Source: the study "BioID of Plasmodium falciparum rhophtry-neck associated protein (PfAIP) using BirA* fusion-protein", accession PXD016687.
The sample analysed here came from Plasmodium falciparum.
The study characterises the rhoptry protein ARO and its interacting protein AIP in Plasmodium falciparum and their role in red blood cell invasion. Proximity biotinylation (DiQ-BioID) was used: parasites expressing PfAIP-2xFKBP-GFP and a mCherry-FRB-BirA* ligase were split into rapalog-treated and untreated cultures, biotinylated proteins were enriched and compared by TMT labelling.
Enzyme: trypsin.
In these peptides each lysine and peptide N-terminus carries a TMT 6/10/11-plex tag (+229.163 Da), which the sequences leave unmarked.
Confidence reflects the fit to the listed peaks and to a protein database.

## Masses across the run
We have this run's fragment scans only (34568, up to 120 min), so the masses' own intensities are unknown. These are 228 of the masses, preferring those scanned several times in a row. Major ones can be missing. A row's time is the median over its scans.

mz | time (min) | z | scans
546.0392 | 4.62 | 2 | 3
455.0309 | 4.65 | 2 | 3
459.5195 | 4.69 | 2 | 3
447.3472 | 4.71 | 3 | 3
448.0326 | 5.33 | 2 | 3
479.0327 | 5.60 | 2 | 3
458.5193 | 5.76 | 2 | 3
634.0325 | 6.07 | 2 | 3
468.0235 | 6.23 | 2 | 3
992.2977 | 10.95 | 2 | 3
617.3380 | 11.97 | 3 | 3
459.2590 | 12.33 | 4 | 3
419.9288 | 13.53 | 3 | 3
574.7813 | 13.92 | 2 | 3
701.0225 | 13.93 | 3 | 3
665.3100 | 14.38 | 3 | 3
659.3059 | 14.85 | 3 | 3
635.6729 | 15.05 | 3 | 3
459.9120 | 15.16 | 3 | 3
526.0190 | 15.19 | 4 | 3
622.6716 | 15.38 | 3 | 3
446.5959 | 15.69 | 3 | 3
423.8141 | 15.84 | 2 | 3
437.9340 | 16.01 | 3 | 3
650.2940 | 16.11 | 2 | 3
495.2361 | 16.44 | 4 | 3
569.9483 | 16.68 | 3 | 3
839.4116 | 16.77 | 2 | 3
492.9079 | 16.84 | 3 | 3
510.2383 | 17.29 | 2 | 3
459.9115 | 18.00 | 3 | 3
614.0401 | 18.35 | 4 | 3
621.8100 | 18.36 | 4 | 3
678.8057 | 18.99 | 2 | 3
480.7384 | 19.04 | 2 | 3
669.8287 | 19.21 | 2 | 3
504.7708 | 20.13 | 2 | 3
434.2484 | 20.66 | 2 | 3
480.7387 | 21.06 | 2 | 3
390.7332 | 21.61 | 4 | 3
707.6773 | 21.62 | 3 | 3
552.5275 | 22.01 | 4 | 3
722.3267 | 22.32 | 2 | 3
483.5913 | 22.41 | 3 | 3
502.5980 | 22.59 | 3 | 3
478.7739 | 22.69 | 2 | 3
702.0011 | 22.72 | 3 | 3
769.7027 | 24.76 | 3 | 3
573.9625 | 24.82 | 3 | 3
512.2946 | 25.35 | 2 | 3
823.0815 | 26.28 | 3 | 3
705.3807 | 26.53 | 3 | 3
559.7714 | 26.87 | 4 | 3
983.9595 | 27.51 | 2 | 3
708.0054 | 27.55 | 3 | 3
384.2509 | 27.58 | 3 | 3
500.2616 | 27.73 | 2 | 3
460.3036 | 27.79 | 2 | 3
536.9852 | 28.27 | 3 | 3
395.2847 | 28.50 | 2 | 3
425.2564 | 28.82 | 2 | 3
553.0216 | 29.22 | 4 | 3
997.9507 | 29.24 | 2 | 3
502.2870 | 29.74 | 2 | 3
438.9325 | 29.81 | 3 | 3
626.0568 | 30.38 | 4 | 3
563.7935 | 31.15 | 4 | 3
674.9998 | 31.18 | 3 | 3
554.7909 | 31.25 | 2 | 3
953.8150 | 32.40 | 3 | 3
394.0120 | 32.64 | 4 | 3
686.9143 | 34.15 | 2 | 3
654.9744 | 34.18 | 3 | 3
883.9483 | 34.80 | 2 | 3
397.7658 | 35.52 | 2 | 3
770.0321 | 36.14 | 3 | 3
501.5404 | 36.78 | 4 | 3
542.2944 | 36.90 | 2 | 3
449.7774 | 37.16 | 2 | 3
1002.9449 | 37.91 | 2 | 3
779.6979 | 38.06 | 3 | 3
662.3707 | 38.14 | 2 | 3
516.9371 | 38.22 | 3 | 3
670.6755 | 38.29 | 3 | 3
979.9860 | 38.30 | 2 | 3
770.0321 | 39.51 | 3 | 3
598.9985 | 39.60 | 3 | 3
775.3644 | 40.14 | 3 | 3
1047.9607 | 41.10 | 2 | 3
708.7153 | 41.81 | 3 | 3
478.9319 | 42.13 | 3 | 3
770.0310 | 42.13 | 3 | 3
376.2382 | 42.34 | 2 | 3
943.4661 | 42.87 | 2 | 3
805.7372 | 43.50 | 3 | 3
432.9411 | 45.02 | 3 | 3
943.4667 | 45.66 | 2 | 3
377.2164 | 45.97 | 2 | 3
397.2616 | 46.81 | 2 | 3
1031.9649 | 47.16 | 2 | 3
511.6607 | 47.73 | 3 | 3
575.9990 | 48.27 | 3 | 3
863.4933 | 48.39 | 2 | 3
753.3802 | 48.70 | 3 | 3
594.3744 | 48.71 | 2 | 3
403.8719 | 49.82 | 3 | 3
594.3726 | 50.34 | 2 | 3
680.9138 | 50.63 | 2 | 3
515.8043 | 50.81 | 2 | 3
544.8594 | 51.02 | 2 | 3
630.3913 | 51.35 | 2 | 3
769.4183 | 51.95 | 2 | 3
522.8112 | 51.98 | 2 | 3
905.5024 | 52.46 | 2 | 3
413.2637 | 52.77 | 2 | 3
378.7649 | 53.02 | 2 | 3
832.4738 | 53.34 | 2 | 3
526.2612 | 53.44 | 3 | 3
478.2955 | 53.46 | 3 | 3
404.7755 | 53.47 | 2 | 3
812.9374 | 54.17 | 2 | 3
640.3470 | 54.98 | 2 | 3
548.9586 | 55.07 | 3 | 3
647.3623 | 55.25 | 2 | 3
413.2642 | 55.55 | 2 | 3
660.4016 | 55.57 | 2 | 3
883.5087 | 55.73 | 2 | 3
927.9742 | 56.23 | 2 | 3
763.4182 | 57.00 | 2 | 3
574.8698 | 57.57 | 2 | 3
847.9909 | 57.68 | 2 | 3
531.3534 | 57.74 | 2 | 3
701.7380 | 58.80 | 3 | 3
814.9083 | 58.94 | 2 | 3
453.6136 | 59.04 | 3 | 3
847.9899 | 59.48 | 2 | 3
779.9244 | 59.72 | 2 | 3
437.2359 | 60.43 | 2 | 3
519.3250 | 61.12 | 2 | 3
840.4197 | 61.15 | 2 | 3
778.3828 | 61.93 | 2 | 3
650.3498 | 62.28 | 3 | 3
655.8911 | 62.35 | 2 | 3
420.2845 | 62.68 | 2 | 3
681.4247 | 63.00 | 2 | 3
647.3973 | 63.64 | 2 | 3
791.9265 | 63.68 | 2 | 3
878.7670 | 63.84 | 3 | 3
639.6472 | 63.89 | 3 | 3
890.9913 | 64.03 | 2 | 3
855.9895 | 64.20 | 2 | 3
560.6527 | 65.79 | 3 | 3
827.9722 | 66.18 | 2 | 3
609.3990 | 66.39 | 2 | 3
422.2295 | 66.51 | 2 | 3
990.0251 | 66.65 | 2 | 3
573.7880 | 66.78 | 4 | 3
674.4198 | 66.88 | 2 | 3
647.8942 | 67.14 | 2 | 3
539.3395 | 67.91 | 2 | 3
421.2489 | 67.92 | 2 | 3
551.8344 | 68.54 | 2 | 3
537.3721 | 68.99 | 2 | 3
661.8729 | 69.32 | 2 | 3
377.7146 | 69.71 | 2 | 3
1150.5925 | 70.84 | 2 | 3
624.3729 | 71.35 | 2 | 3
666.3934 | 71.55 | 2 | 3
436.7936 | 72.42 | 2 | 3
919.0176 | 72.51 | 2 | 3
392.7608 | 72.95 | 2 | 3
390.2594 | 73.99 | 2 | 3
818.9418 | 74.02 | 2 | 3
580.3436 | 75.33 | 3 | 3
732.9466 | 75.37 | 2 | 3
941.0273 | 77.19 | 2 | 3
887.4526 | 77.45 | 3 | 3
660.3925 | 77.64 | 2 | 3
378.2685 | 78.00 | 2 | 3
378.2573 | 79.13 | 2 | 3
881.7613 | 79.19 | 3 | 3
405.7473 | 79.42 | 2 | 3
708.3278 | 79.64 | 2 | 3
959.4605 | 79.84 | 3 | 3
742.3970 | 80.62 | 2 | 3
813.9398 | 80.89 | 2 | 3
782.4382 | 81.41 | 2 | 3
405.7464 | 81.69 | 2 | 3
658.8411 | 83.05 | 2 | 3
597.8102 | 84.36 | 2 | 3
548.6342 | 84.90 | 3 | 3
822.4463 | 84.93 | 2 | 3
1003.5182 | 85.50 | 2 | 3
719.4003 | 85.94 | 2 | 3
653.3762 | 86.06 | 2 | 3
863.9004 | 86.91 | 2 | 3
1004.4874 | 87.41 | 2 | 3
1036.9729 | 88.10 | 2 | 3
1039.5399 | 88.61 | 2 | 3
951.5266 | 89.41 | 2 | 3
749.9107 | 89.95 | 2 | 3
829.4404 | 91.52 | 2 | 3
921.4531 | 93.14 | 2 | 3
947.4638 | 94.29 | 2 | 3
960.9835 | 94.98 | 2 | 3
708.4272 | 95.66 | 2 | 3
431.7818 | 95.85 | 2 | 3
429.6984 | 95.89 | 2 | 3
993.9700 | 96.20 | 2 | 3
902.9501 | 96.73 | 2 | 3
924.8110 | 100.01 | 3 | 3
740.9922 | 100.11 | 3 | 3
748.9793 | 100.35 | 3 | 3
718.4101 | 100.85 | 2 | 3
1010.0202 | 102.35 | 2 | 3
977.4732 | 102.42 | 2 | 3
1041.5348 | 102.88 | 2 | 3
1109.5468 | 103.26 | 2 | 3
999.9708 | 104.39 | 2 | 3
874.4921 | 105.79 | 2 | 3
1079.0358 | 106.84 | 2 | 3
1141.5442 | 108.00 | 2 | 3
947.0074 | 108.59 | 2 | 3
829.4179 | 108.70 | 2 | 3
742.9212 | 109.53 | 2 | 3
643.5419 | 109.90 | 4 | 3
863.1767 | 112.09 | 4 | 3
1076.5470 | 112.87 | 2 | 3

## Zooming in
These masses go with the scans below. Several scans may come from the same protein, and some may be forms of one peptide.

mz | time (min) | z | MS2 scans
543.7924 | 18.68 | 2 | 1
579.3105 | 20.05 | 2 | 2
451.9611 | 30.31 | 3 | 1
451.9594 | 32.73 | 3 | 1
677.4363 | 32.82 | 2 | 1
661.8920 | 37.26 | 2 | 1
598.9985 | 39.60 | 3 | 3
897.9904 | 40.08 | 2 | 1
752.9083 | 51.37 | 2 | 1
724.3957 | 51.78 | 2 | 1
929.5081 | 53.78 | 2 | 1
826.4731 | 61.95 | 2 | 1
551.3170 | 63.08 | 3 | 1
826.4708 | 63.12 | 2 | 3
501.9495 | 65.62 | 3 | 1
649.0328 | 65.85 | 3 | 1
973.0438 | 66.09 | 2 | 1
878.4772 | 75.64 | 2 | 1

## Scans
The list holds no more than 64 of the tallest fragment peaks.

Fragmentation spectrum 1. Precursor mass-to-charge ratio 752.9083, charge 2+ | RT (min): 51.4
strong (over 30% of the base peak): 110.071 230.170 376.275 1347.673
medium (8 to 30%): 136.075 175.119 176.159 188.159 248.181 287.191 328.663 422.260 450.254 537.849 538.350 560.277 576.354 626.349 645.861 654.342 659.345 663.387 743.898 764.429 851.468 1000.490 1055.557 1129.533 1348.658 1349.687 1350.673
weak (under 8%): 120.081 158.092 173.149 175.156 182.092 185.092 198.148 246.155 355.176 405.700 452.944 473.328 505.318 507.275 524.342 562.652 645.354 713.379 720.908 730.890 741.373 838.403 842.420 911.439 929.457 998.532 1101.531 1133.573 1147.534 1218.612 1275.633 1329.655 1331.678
Peak assignments:
376.275	y1
505.318	y2
576.354	y3
663.387	y4
764.429	y5
851.468	y6
998.532	y7
1055.557	y8
1218.612	y9
287.191	b1
450.254	b2
507.275	b3
654.342	b4
741.373	b5
842.420	b6
929.457	b7
1000.490	b8
1129.533	b9
911.439	b7-H2O
422.260	a2
626.349	a4
713.379	a5
1101.531	a9
743.898	precursor-H2O++
120.081	imm F
136.075	imm Y
230.170	whole tag
Possible peptides:
#1 GYGFSTSAEK (prob. 99%)
Source protein: Actin-1 (ACT1, Q8I4X0)

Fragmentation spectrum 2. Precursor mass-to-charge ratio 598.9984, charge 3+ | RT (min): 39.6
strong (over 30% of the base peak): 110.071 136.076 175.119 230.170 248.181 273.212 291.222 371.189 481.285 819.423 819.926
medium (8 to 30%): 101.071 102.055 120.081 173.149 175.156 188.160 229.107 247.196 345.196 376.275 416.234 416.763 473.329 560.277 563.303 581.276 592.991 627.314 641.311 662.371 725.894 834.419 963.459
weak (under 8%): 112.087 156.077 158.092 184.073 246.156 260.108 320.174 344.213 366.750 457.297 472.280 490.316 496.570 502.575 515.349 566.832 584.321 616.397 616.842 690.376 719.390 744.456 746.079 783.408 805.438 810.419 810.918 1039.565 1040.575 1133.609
Peak assignments:
175.119	y1
416.763	y5++
481.285	y6++
1133.609	y8
616.842	y9++
690.376	y10++
725.894	y11++
345.196	b1
416.234	b2
563.303	b3
662.371	b4
719.390	b5
834.419	b6
963.459	b7
158.092	y1-NH3
515.349	y2-NH3
616.397	y3-NH3
744.456	y4-NH3
472.280	y6-H2O++
592.991	precursor-H2O+++
101.071	imm Q
102.055	imm E
112.087	imm R-NH3
120.081	imm F
230.170	whole tag
Possible peptides:
#1 DAFVGDEAQTKR (prob. 99%)
Source protein: Actin-1 (ACT1, Q8I4X0)

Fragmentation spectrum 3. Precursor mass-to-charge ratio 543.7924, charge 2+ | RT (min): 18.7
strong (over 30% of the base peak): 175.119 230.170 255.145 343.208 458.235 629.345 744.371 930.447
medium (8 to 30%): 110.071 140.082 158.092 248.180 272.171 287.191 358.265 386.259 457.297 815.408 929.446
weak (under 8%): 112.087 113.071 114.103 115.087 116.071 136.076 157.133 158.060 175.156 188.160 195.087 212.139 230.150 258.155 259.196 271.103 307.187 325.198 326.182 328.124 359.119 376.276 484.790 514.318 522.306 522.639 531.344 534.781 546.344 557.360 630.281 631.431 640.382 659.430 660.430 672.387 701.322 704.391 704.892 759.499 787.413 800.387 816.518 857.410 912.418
Peak assignments:
175.119	y1
272.171	y2
343.208	y3
458.235	y4
630.281	y6
701.322	y7
800.387	y8
287.191	b1
386.259	b2
457.297	b3
514.318	b4
629.345	b5
744.371	b6
815.408	b7
158.092	y1-NH3
255.145	y2-NH3
325.198	y3-H2O
326.182	y3-NH3
259.196	a1
358.265	a2
787.413	a7
534.781	precursor-H2O++
359.119	internal AGDD
112.087	imm R-NH3
230.170	whole tag
Possible peptides:
#1 GVAGDDAPR (prob. 99%)
Source protein: Actin-1 (ACT1, Q8I4X0)

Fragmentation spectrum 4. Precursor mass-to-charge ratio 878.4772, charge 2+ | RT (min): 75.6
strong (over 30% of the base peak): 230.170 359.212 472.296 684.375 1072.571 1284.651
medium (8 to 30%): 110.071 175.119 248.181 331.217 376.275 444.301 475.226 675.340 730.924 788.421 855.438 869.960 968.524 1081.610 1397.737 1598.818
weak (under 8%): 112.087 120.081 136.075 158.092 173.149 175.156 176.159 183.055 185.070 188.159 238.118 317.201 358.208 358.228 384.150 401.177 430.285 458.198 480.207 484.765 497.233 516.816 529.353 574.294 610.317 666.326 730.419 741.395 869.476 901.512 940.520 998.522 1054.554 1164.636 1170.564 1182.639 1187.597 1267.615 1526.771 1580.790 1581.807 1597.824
Peak assignments:
175.119	y1
475.226	y4
574.294	y5
675.340	y6
788.421	y7
901.512	y8
1072.571	y10
1187.597	y11
1284.651	y12
1397.737	y13
359.212	b1
472.296	b2
684.375	b4
741.395	b5
855.438	b6
968.524	b7
1081.610	b8
158.092	y1-NH3
401.177	y3-NH3
458.198	y4-NH3
998.522	y9-NH3
1054.554	y10-H2O
1170.564	y11-NH3
1267.615	y12-NH3
1164.636	b9-H2O
331.217	a1
444.301	a2
869.476	precursor-H2O++
869.960	precursor-NH3++
384.150	internal PDGN
497.233	internal PDGNI
610.317	internal PDGNII
112.087	imm R-NH3
230.170	whole tag
Possible peptides:
#1 ELPDGNIITVGNER (prob. 99%)
Source protein: Actin-1 (ACT1, Q8I4X0)

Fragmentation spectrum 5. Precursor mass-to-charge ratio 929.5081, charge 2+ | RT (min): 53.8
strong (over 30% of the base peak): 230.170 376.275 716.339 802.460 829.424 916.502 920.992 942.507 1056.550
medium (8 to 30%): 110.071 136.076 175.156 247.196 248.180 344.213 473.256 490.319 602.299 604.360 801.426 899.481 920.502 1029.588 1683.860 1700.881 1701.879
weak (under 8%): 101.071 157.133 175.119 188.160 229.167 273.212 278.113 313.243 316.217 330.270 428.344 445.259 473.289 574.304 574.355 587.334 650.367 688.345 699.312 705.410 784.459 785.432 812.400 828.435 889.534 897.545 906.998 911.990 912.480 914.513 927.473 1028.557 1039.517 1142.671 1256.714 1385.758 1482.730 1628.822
Peak assignments:
376.275	y1
490.319	y2
604.360	y3
705.410	y4
802.460	y5
916.502	y6
1029.588	y7
1142.671	y8
1256.714	y9
1385.758	y10
344.213	b1
473.256	b2
602.299	b3
716.339	b4
829.424	b5
942.507	b6
1056.550	b7
1482.730	b11
473.289	y2-NH3
587.334	y3-NH3
785.432	y5-NH3
899.481	y6-NH3
699.312	b4-NH3
812.400	b5-NH3
1039.517	b7-NH3
316.217	a1
445.259	a2
574.304	a3
688.345	a4
801.426	a5
914.513	a6
1028.557	a7
920.502	precursor-H2O++
920.992	precursor-NH3++
230.170	whole tag
Possible peptides:
#1 NEENLINPTNNK (prob. 99%)
Source protein: Transcription elongation factor SPT6, putative (PF3D7_1406200, Q8IM32)

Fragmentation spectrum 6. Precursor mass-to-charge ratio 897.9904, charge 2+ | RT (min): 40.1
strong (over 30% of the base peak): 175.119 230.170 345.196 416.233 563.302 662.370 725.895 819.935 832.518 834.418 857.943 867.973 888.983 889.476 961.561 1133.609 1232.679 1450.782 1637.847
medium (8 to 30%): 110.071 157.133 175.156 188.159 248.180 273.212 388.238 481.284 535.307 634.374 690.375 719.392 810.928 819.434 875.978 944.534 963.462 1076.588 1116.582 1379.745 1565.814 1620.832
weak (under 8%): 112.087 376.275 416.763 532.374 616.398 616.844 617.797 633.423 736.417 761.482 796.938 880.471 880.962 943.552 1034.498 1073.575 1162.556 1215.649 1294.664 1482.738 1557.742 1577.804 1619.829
The same neutral mass as scan 2, at another charge and at about the same time. Recurring here: scan 2's b6, b7, y1, y6++, y8, y9++, y10++ and y11++.
Peak assignments:
175.119	y1
532.374	y2
633.423	y3
761.482	y4
832.518	y5
961.561	y6
481.284	y6++
1076.588	y7
1133.609	y8
1232.679	y9
616.844	y9++
1379.745	y10
690.375	y10++
1450.782	y11
725.895	y11++
345.196	b1
416.233	b2
563.302	b3
662.370	b4
719.392	b5
834.418	b6
963.462	b7
1034.498	b8
1162.556	b9
810.928	b11++
616.398	y3-NH3
943.552	y6-H2O
944.534	y6-NH3
1116.582	y8-NH3
1215.649	y9-NH3
388.238	a2
535.307	a3
634.374	a4
888.983	precursor-H2O++
889.476	precursor-NH3++
112.087	imm R-NH3
230.170	whole tag
Possible peptides:
#1 DAFVGDEAQTKR (prob. 99%)
Source protein: Actin-1 (ACT1, Q8I4X0)

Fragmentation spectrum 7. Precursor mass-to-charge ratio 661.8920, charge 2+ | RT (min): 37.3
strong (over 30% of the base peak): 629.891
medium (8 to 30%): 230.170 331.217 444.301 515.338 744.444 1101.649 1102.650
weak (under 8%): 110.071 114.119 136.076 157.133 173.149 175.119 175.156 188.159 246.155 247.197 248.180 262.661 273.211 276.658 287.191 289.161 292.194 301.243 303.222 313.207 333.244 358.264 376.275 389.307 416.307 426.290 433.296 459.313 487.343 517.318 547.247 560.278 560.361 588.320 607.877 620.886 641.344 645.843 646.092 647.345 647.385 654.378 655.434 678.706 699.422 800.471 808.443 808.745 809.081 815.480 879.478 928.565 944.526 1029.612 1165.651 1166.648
Peak assignments:
376.275	y1
808.443	y5
879.478	y6
331.217	b1
444.301	b2
515.338	b3
699.422	b5
800.471	b6
358.264	y1-H2O
459.313	y2-CH4SO
560.361	y3-CH4SO
744.444	y5-CH4SO
815.480	y6-CH4SO
928.565	y7-CH4SO
426.290	b2-H2O
303.222	a1
416.307	a2
487.343	a3
629.891	precursor-CH4SO++
230.170	whole tag
Possible peptides:
#1 TLAPSTM[Oxidation]K (prob. 99%)
Source protein: Actin-1 (ACT1, Q8I4X0)

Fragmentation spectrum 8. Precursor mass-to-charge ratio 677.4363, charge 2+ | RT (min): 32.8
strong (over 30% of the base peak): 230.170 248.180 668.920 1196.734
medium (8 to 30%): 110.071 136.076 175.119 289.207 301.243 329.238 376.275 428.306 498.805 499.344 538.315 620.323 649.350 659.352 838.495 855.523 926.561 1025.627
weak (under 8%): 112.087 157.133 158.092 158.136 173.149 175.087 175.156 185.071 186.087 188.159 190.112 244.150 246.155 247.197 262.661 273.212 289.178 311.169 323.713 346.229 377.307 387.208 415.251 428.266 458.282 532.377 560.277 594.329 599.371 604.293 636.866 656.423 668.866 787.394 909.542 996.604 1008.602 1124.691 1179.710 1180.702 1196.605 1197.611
Peak assignments:
376.275	y1
532.377	y2
855.523	y5
428.266	y5++
926.561	y6
1025.627	y7
329.238	b1
428.306	b2
499.344	b3
838.495	y5-NH3
909.542	y6-NH3
1008.602	y7-NH3
301.243	a1
668.920	precursor-NH3++
112.087	imm R-NH3
230.170	whole tag
Possible peptides:
#1 VVAPPERK (prob. 90%)
Source protein: Actin-1 (ACT1, Q8I4X0)

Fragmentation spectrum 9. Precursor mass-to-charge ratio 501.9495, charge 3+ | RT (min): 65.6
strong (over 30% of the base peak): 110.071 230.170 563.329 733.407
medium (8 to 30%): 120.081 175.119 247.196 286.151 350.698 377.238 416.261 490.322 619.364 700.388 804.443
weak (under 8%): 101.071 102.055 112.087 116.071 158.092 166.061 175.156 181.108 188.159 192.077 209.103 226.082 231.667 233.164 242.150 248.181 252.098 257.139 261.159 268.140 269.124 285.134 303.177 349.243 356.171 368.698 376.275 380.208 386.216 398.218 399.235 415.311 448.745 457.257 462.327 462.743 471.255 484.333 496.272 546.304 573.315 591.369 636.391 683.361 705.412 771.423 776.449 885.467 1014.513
Peak assignments:
175.119	y1
303.177	y2
416.261	y3
563.329	y4
700.388	y5
350.698	y5++
771.423	y6
386.216	y6++
885.467	y7
1014.513	y8
377.238	b1
490.322	b2
619.364	b3
733.407	b4
804.443	b5
471.255	b6++
158.092	y1-NH3
286.151	y2-NH3
399.235	y3-NH3
546.304	y4-NH3
683.361	y5-NH3
462.743	b6-NH3++
349.243	a1
462.327	a2
591.369	a3
705.412	a4
776.449	a5
496.272	precursor-NH3+++
181.108	internal AH-CO
209.103	internal AH
233.164	internal FI-CO
242.150	internal IQ
257.139	internal HF-CO
261.159	internal FI
285.134	internal HF
356.171	internal AHF
398.218	internal HFI
101.071	imm Q
102.055	imm E
110.071	imm H
112.087	imm R-NH3
120.081	imm F
230.170	whole tag
Possible peptides:
#1 FIENAHFIQR (prob. 99%)
Source protein: Uncharacterized protein (PF3D7_1105300, Q8IIU9)

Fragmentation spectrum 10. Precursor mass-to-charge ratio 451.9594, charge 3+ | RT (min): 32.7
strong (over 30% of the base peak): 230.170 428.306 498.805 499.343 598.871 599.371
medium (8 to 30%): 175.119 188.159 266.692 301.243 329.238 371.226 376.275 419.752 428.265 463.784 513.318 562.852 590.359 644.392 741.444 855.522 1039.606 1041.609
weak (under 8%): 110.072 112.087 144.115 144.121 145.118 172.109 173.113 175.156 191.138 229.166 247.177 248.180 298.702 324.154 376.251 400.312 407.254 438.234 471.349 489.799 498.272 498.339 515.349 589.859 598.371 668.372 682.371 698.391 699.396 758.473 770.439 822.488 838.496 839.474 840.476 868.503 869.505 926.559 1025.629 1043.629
Same neutral mass as scan 8, in a different charge state and at about the same time. Shared peaks include that scan's b1, b2, b3, y1, y5, y5++, y6 and y7.
Peak assignments:
376.275	y1
266.692	y2++
758.473	y4
855.522	y5
428.265	y5++
926.559	y6
463.784	y6++
1025.629	y7
513.318	y7++
329.238	b1
428.306	b2
499.343	b3
822.488	b6
489.799	b7++
515.349	y2-NH3
644.392	y3-NH3
741.444	y4-NH3
371.226	y4-NH3++
838.496	y5-NH3
419.752	y5-NH3++
301.243	a1
400.312	a2
471.349	a3
324.154	internal PPE
112.087	imm R-NH3
230.170	whole tag
Possible peptides:
#1 VVAPPERK (prob. 99%)
Source protein: Actin-1 (ACT1, Q8I4X0)

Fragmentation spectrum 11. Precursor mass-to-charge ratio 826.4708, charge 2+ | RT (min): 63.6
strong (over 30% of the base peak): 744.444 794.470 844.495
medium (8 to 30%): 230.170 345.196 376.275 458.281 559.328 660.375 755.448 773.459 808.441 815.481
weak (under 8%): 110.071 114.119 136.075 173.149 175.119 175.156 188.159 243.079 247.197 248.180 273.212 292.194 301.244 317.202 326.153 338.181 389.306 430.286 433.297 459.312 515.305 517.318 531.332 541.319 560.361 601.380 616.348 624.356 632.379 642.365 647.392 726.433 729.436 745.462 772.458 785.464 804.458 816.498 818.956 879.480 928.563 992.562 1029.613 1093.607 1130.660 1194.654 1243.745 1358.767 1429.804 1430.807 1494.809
Compared with scan 7, the neutral mass is about 329.16 Da heavier. Recurring here: that scan's y1, y5 and y6. Moved by the same mass: scan 7's b1 to 660.375 (b4 here), b2 to 773.459 (b5 here), b3 to 844.495 (b6 here).
Peak assignments:
376.275	y1
624.356	y3
808.441	y5
879.480	y6
992.562	y7
1093.607	y8
1194.654	y9
345.196	b1
458.281	b2
559.328	b3
660.375	b4
773.459	b5
844.495	b6
459.312	y2-CH4SO
560.361	y3-CH4SO
647.392	y4-CH4SO
744.444	y5-CH4SO
815.481	y6-CH4SO
928.563	y7-CH4SO
1029.613	y8-CH4SO
1130.660	y9-CH4SO
1243.745	y10-CH4SO
541.319	b3-H2O
642.365	b4-H2O
755.448	b5-H2O
317.202	a1
430.286	a2
531.332	a3
632.379	a4
745.462	a5
816.498	a6
794.470	precursor-CH4SO++
230.170	whole tag
Possible peptides:
#1 DITTLAPSTM[Oxidation]K (prob. 99%)
Source protein: Actin-1 (ACT1, Q8I4X0)

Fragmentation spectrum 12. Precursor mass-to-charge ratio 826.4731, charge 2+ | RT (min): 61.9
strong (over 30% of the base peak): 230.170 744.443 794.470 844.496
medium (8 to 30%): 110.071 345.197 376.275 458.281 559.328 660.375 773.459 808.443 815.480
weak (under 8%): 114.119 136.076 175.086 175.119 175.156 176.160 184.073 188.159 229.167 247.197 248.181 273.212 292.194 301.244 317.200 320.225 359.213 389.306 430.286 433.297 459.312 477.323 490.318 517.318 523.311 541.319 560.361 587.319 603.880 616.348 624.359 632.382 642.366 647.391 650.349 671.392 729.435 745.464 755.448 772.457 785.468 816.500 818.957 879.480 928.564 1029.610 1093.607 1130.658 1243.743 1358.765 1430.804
The same precursor as scan 11, but 2 min earlier. The peaks in common include that scan's b4, b5, b6, y1, y3, y5, y6 and y8.
Peak assignments:
376.275	y1
523.311	y2
624.359	y3
808.443	y5
879.480	y6
1093.607	y8
345.197	b1
458.281	b2
559.328	b3
660.375	b4
773.459	b5
844.496	b6
459.312	y2-CH4SO
560.361	y3-CH4SO
647.391	y4-CH4SO
744.443	y5-CH4SO
815.480	y6-CH4SO
928.564	y7-CH4SO
1029.610	y8-CH4SO
1130.658	y9-CH4SO
1243.743	y10-CH4SO
541.319	b3-H2O
642.366	b4-H2O
755.448	b5-H2O
317.200	a1
430.286	a2
632.382	a4
745.464	a5
816.500	a6
794.470	precursor-CH4SO++
230.170	whole tag
Possible peptides:
#1 DITTLAPSTM[Oxidation]K (prob. 99%)
Source protein: Actin-1 (ACT1, Q8I4X0)

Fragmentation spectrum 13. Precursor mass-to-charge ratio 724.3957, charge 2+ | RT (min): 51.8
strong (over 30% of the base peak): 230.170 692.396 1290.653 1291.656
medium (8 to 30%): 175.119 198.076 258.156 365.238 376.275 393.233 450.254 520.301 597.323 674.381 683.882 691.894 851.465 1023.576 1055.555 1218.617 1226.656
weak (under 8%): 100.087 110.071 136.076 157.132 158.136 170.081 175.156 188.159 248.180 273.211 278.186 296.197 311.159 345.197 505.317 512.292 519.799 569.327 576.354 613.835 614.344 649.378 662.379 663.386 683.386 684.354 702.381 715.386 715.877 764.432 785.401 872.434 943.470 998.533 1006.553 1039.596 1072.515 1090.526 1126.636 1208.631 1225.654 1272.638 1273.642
Compared with scan 1, the neutral mass is about 57.03 Da lighter. Shared peaks include that scan's y1, y2, y3, y4, y5, y6, y7 and y8. Moved by the same mass: scan 1's b2 to 393.233 (b1 here), b3 to 450.254 (b2 here), b4 to 597.323 (b3 here), b5 to 684.354 (b4 here), b6 to 785.401 (b5 here).
Peak assignments:
376.275	y1
505.317	y2
576.354	y3
663.386	y4
764.432	y5
851.465	y6
998.533	y7
1055.555	y8
393.233	b1
450.254	b2
597.323	b3
684.354	b4
785.401	b5
872.434	b6
943.470	b7
1072.515	b8
365.238	a1
569.327	a3
715.386	precursor-H2O++
715.877	precursor-NH3++
136.076	imm Y
230.170	whole tag
Possible peptides:
#1 YGFSTSAEK (prob. 99%)
Source protein: Actin-1 (ACT1, Q8I4X0)

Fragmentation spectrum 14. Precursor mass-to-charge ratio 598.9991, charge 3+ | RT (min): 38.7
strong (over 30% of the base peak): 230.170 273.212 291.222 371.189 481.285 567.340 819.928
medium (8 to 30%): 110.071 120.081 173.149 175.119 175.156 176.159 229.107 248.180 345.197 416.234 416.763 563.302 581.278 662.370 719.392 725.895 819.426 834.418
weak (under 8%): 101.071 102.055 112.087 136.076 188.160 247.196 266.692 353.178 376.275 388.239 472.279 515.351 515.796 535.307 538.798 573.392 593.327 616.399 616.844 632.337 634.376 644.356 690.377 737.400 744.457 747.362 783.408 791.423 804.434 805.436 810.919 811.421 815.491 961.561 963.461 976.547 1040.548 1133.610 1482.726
The same precursor as scan 2. The peaks in common include that scan's b7, y1, y5++, y6++, y8, y9++, y10++ and y11++.
Peak assignments:
175.119	y1
266.692	y2++
416.763	y5++
961.561	y6
481.285	y6++
538.798	y7++
1133.610	y8
616.844	y9++
690.377	y10++
725.895	y11++
345.197	b1
416.234	b2
563.302	b3
662.370	b4
719.392	b5
834.418	b6
963.461	b7
515.351	y2-NH3
616.399	y3-NH3
744.457	y4-NH3
815.491	y5-NH3
472.279	y6-H2O++
644.356	b4-H2O
388.239	a2
535.307	a3
634.376	a4
101.071	imm Q
102.055	imm E
112.087	imm R-NH3
120.081	imm F
230.170	whole tag
Possible peptides:
#1 DAFVGDEAQTKR (prob. 99%)
Source protein: Actin-1 (ACT1, Q8I4X0)

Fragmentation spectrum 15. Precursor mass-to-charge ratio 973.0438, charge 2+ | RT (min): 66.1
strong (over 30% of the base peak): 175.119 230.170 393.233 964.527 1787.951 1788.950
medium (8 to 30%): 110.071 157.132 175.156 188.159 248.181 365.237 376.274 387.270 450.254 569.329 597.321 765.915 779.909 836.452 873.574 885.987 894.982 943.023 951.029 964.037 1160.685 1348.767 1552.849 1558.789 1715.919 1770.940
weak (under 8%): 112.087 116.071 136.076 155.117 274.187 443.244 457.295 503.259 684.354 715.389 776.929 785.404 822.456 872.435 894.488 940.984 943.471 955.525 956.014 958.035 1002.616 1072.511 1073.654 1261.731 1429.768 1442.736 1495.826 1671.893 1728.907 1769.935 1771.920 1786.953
Against scan 13, this peptide measures about 497.30 Da heavier. Recurring here: scan 13's b1, b2, b3, b4, b5, b6, b7 and b8. Shifted by that mass: that scan's y1 to 873.574 (y5 here), y2 to 1002.616 (y6 here), y3 to 1073.654 (y7 here), y4 to 1160.685 (y8 here), y5 to 1261.731 (y9 here).
Peak assignments:
175.119	y1
274.187	y2
387.270	y3
873.574	y5
1002.616	y6
1073.654	y7
1160.685	y8
1261.731	y9
1348.767	y10
1495.826	y11
1552.849	y12
776.929	y12++
393.233	b1
450.254	b2
597.321	b3
684.354	b4
785.404	b5
872.435	b6
943.471	b7
1072.511	b8
1429.768	b9
715.389	b9++
779.909	b10++
1671.893	b11
836.452	b11++
885.987	b12++
365.237	a1
569.329	a3
964.037	precursor-H2O++
964.527	precursor-NH3++
112.087	imm R-NH3
136.076	imm Y
230.170	whole tag
Possible peptides:
#1 YGFSTSAEKEIVR (prob. 99%)
Source protein: Actin-1 (ACT1, Q8I4X0)

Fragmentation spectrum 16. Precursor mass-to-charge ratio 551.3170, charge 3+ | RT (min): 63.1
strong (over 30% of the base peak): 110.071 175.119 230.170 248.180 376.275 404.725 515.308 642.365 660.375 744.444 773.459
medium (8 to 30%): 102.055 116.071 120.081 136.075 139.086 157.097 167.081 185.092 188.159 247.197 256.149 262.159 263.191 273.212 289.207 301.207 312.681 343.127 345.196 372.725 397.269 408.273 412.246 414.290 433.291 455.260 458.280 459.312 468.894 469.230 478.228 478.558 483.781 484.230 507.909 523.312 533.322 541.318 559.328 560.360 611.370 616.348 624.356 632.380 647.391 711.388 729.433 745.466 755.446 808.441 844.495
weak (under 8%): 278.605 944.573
Same neutral mass as scan 11, at another charge. The peaks in common include that scan's b2, b3, b4, b5, b6, y1, y3 and y5.
Peak assignments:
376.275	y1
523.312	y2
262.159	y2++
624.356	y3
312.681	y3++
711.388	y4
808.441	y5
404.725	y5++
345.196	b1
458.280	b2
559.328	b3
660.375	b4
773.459	b5
844.495	b6
459.312	y2-CH4SO
560.360	y3-CH4SO
647.391	y4-CH4SO
744.444	y5-CH4SO
372.725	y5-CH4SO++
541.318	b3-H2O
642.365	b4-H2O
755.446	b5-H2O
632.380	a4
745.466	a5
230.170	whole tag
Possible peptides:
#1 DITTLAPSTM[Oxidation]K (prob. 99%)
Source protein: Actin-1 (ACT1, Q8I4X0)

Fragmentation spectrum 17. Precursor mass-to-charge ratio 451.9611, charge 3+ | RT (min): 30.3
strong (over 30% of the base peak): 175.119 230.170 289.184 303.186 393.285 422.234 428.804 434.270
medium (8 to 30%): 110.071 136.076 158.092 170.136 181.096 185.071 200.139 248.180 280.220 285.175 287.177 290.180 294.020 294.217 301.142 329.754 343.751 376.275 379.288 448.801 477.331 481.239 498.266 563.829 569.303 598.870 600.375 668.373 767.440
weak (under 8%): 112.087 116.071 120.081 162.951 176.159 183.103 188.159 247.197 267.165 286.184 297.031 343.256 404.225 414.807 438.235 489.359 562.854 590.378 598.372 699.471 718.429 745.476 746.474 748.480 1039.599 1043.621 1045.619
Peak assignments:
175.119	y1
498.266	y4
569.303	y5
668.373	y6
767.440	y7
294.217	b1++
343.751	b2++
393.285	b3++
428.804	b4++
477.331	b5++
590.378	b7++
158.092	y1-NH3
481.239	y4-NH3
112.087	imm R-NH3
230.170	whole tag
Possible peptides:
#1 KVVAPPER (prob. 99%)
Source protein: Actin-1 (ACT1, Q8I4X0)

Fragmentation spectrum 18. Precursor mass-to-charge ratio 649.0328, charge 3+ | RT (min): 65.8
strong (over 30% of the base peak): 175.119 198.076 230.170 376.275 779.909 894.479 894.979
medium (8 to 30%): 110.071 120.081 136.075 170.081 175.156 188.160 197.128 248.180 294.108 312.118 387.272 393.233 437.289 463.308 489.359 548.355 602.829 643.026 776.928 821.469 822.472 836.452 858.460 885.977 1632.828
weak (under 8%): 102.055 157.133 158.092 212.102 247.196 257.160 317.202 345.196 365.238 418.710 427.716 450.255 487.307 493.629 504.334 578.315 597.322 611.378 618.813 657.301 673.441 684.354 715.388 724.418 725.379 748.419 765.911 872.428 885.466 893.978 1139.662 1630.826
The same neutral mass as scan 15, in a different charge state and at about the same time. Recurring here: that scan's b6, b9++, b10++, b11++, b12++, y1, y3 and y12++.
Peak assignments:
175.119	y1
387.272	y3
437.289	y5++
748.419	y11++
776.928	y12++
393.233	b1
450.255	b2
597.322	b3
684.354	b4
872.428	b6
715.388	b9++
779.909	b10++
836.452	b11++
885.977	b12++
158.092	y1-NH3
257.160	y2-NH3
365.238	a1
643.026	precursor-H2O+++
102.055	imm E
120.081	imm F
136.075	imm Y
230.170	whole tag
Possible peptides:
#1 YGFSTSAEKEIVR (prob. 99%)
Source protein: Actin-1 (ACT1, Q8I4X0)

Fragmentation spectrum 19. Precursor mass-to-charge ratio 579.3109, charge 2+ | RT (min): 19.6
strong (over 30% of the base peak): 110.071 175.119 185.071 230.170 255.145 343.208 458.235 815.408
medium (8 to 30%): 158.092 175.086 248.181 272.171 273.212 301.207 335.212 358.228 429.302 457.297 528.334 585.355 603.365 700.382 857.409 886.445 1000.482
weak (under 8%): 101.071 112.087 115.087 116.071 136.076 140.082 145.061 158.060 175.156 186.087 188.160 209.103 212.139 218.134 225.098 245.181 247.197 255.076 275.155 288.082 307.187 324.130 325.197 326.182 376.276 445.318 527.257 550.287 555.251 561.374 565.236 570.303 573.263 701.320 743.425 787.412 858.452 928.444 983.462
Compared with scan 3, the neutral mass is about 71.04 Da heavier. Recurring here: that scan's y1, y2, y3, y4 and y7. Shifted by that mass: that scan's b1 to 358.228 (b2 here), b2 to 457.297 (b3 here), b3 to 528.334 (b4 here), b4 to 585.355 (b5 here), b5 to 700.382 (b6 here).
Peak assignments:
175.119	y1
272.171	y2
343.208	y3
458.235	y4
573.263	y5
701.320	y7
857.409	y9
301.207	b1
358.228	b2
457.297	b3
528.334	b4
585.355	b5
700.382	b6
815.408	b7
886.445	b8
158.092	y1-NH3
255.145	y2-NH3
325.197	y3-H2O
326.182	y3-NH3
555.251	y5-H2O
273.212	a1
429.302	a3
787.412	a7
858.452	a8
570.303	precursor-H2O++
288.082	internal GDD
112.087	imm R-NH3
230.170	whole tag
Possible peptides:
#1 AGVAGDDAPR (prob. 99%)
Source protein: Actin-1 (ACT1, Q8I4X0)

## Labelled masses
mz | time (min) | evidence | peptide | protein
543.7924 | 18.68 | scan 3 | GVAGDDAPR | ACT1
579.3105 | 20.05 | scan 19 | AGVAGDDAPR | ACT1
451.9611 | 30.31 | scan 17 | KVVAPPER | ACT1
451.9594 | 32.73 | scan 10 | VVAPPERK | ACT1
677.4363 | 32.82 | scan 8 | VVAPPERK | ACT1
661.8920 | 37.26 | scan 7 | TLAPSTM[Oxidation]K | ACT1
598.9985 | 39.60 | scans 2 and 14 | DAFVGDEAQTKR | ACT1
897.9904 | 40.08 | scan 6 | DAFVGDEAQTKR | ACT1
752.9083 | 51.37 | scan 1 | GYGFSTSAEK | ACT1
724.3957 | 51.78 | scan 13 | YGFSTSAEK | ACT1
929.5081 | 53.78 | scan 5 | NEENLINPTNNK | Transcription elongation factor SPT6, putative (Q8IM32)
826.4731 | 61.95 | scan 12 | DITTLAPSTM[Oxidation]K | ACT1
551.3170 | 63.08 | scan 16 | DITTLAPSTM[Oxidation]K | ACT1
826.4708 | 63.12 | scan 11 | DITTLAPSTM[Oxidation]K | ACT1
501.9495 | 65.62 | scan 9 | FIENAHFIQR | Uncharacterized protein (Q8IIU9)
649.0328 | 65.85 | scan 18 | YGFSTSAEKEIVR | ACT1
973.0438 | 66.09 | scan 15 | YGFSTSAEKEIVR | ACT1
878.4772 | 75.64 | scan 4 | ELPDGNIITVGNER | ACT1

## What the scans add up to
- Scans 1, 2, 3, 4, 6, 7, 8, 10, 11, 12, 13, 14, 15, 16, 17, 18 and 19: 11 peptides of Actin-1 (ACT1, Q8I4X0). These scans cover residues 20-29, 52-63, 198-211, 242-255, 317-327 and 329-337 of its 376 residues.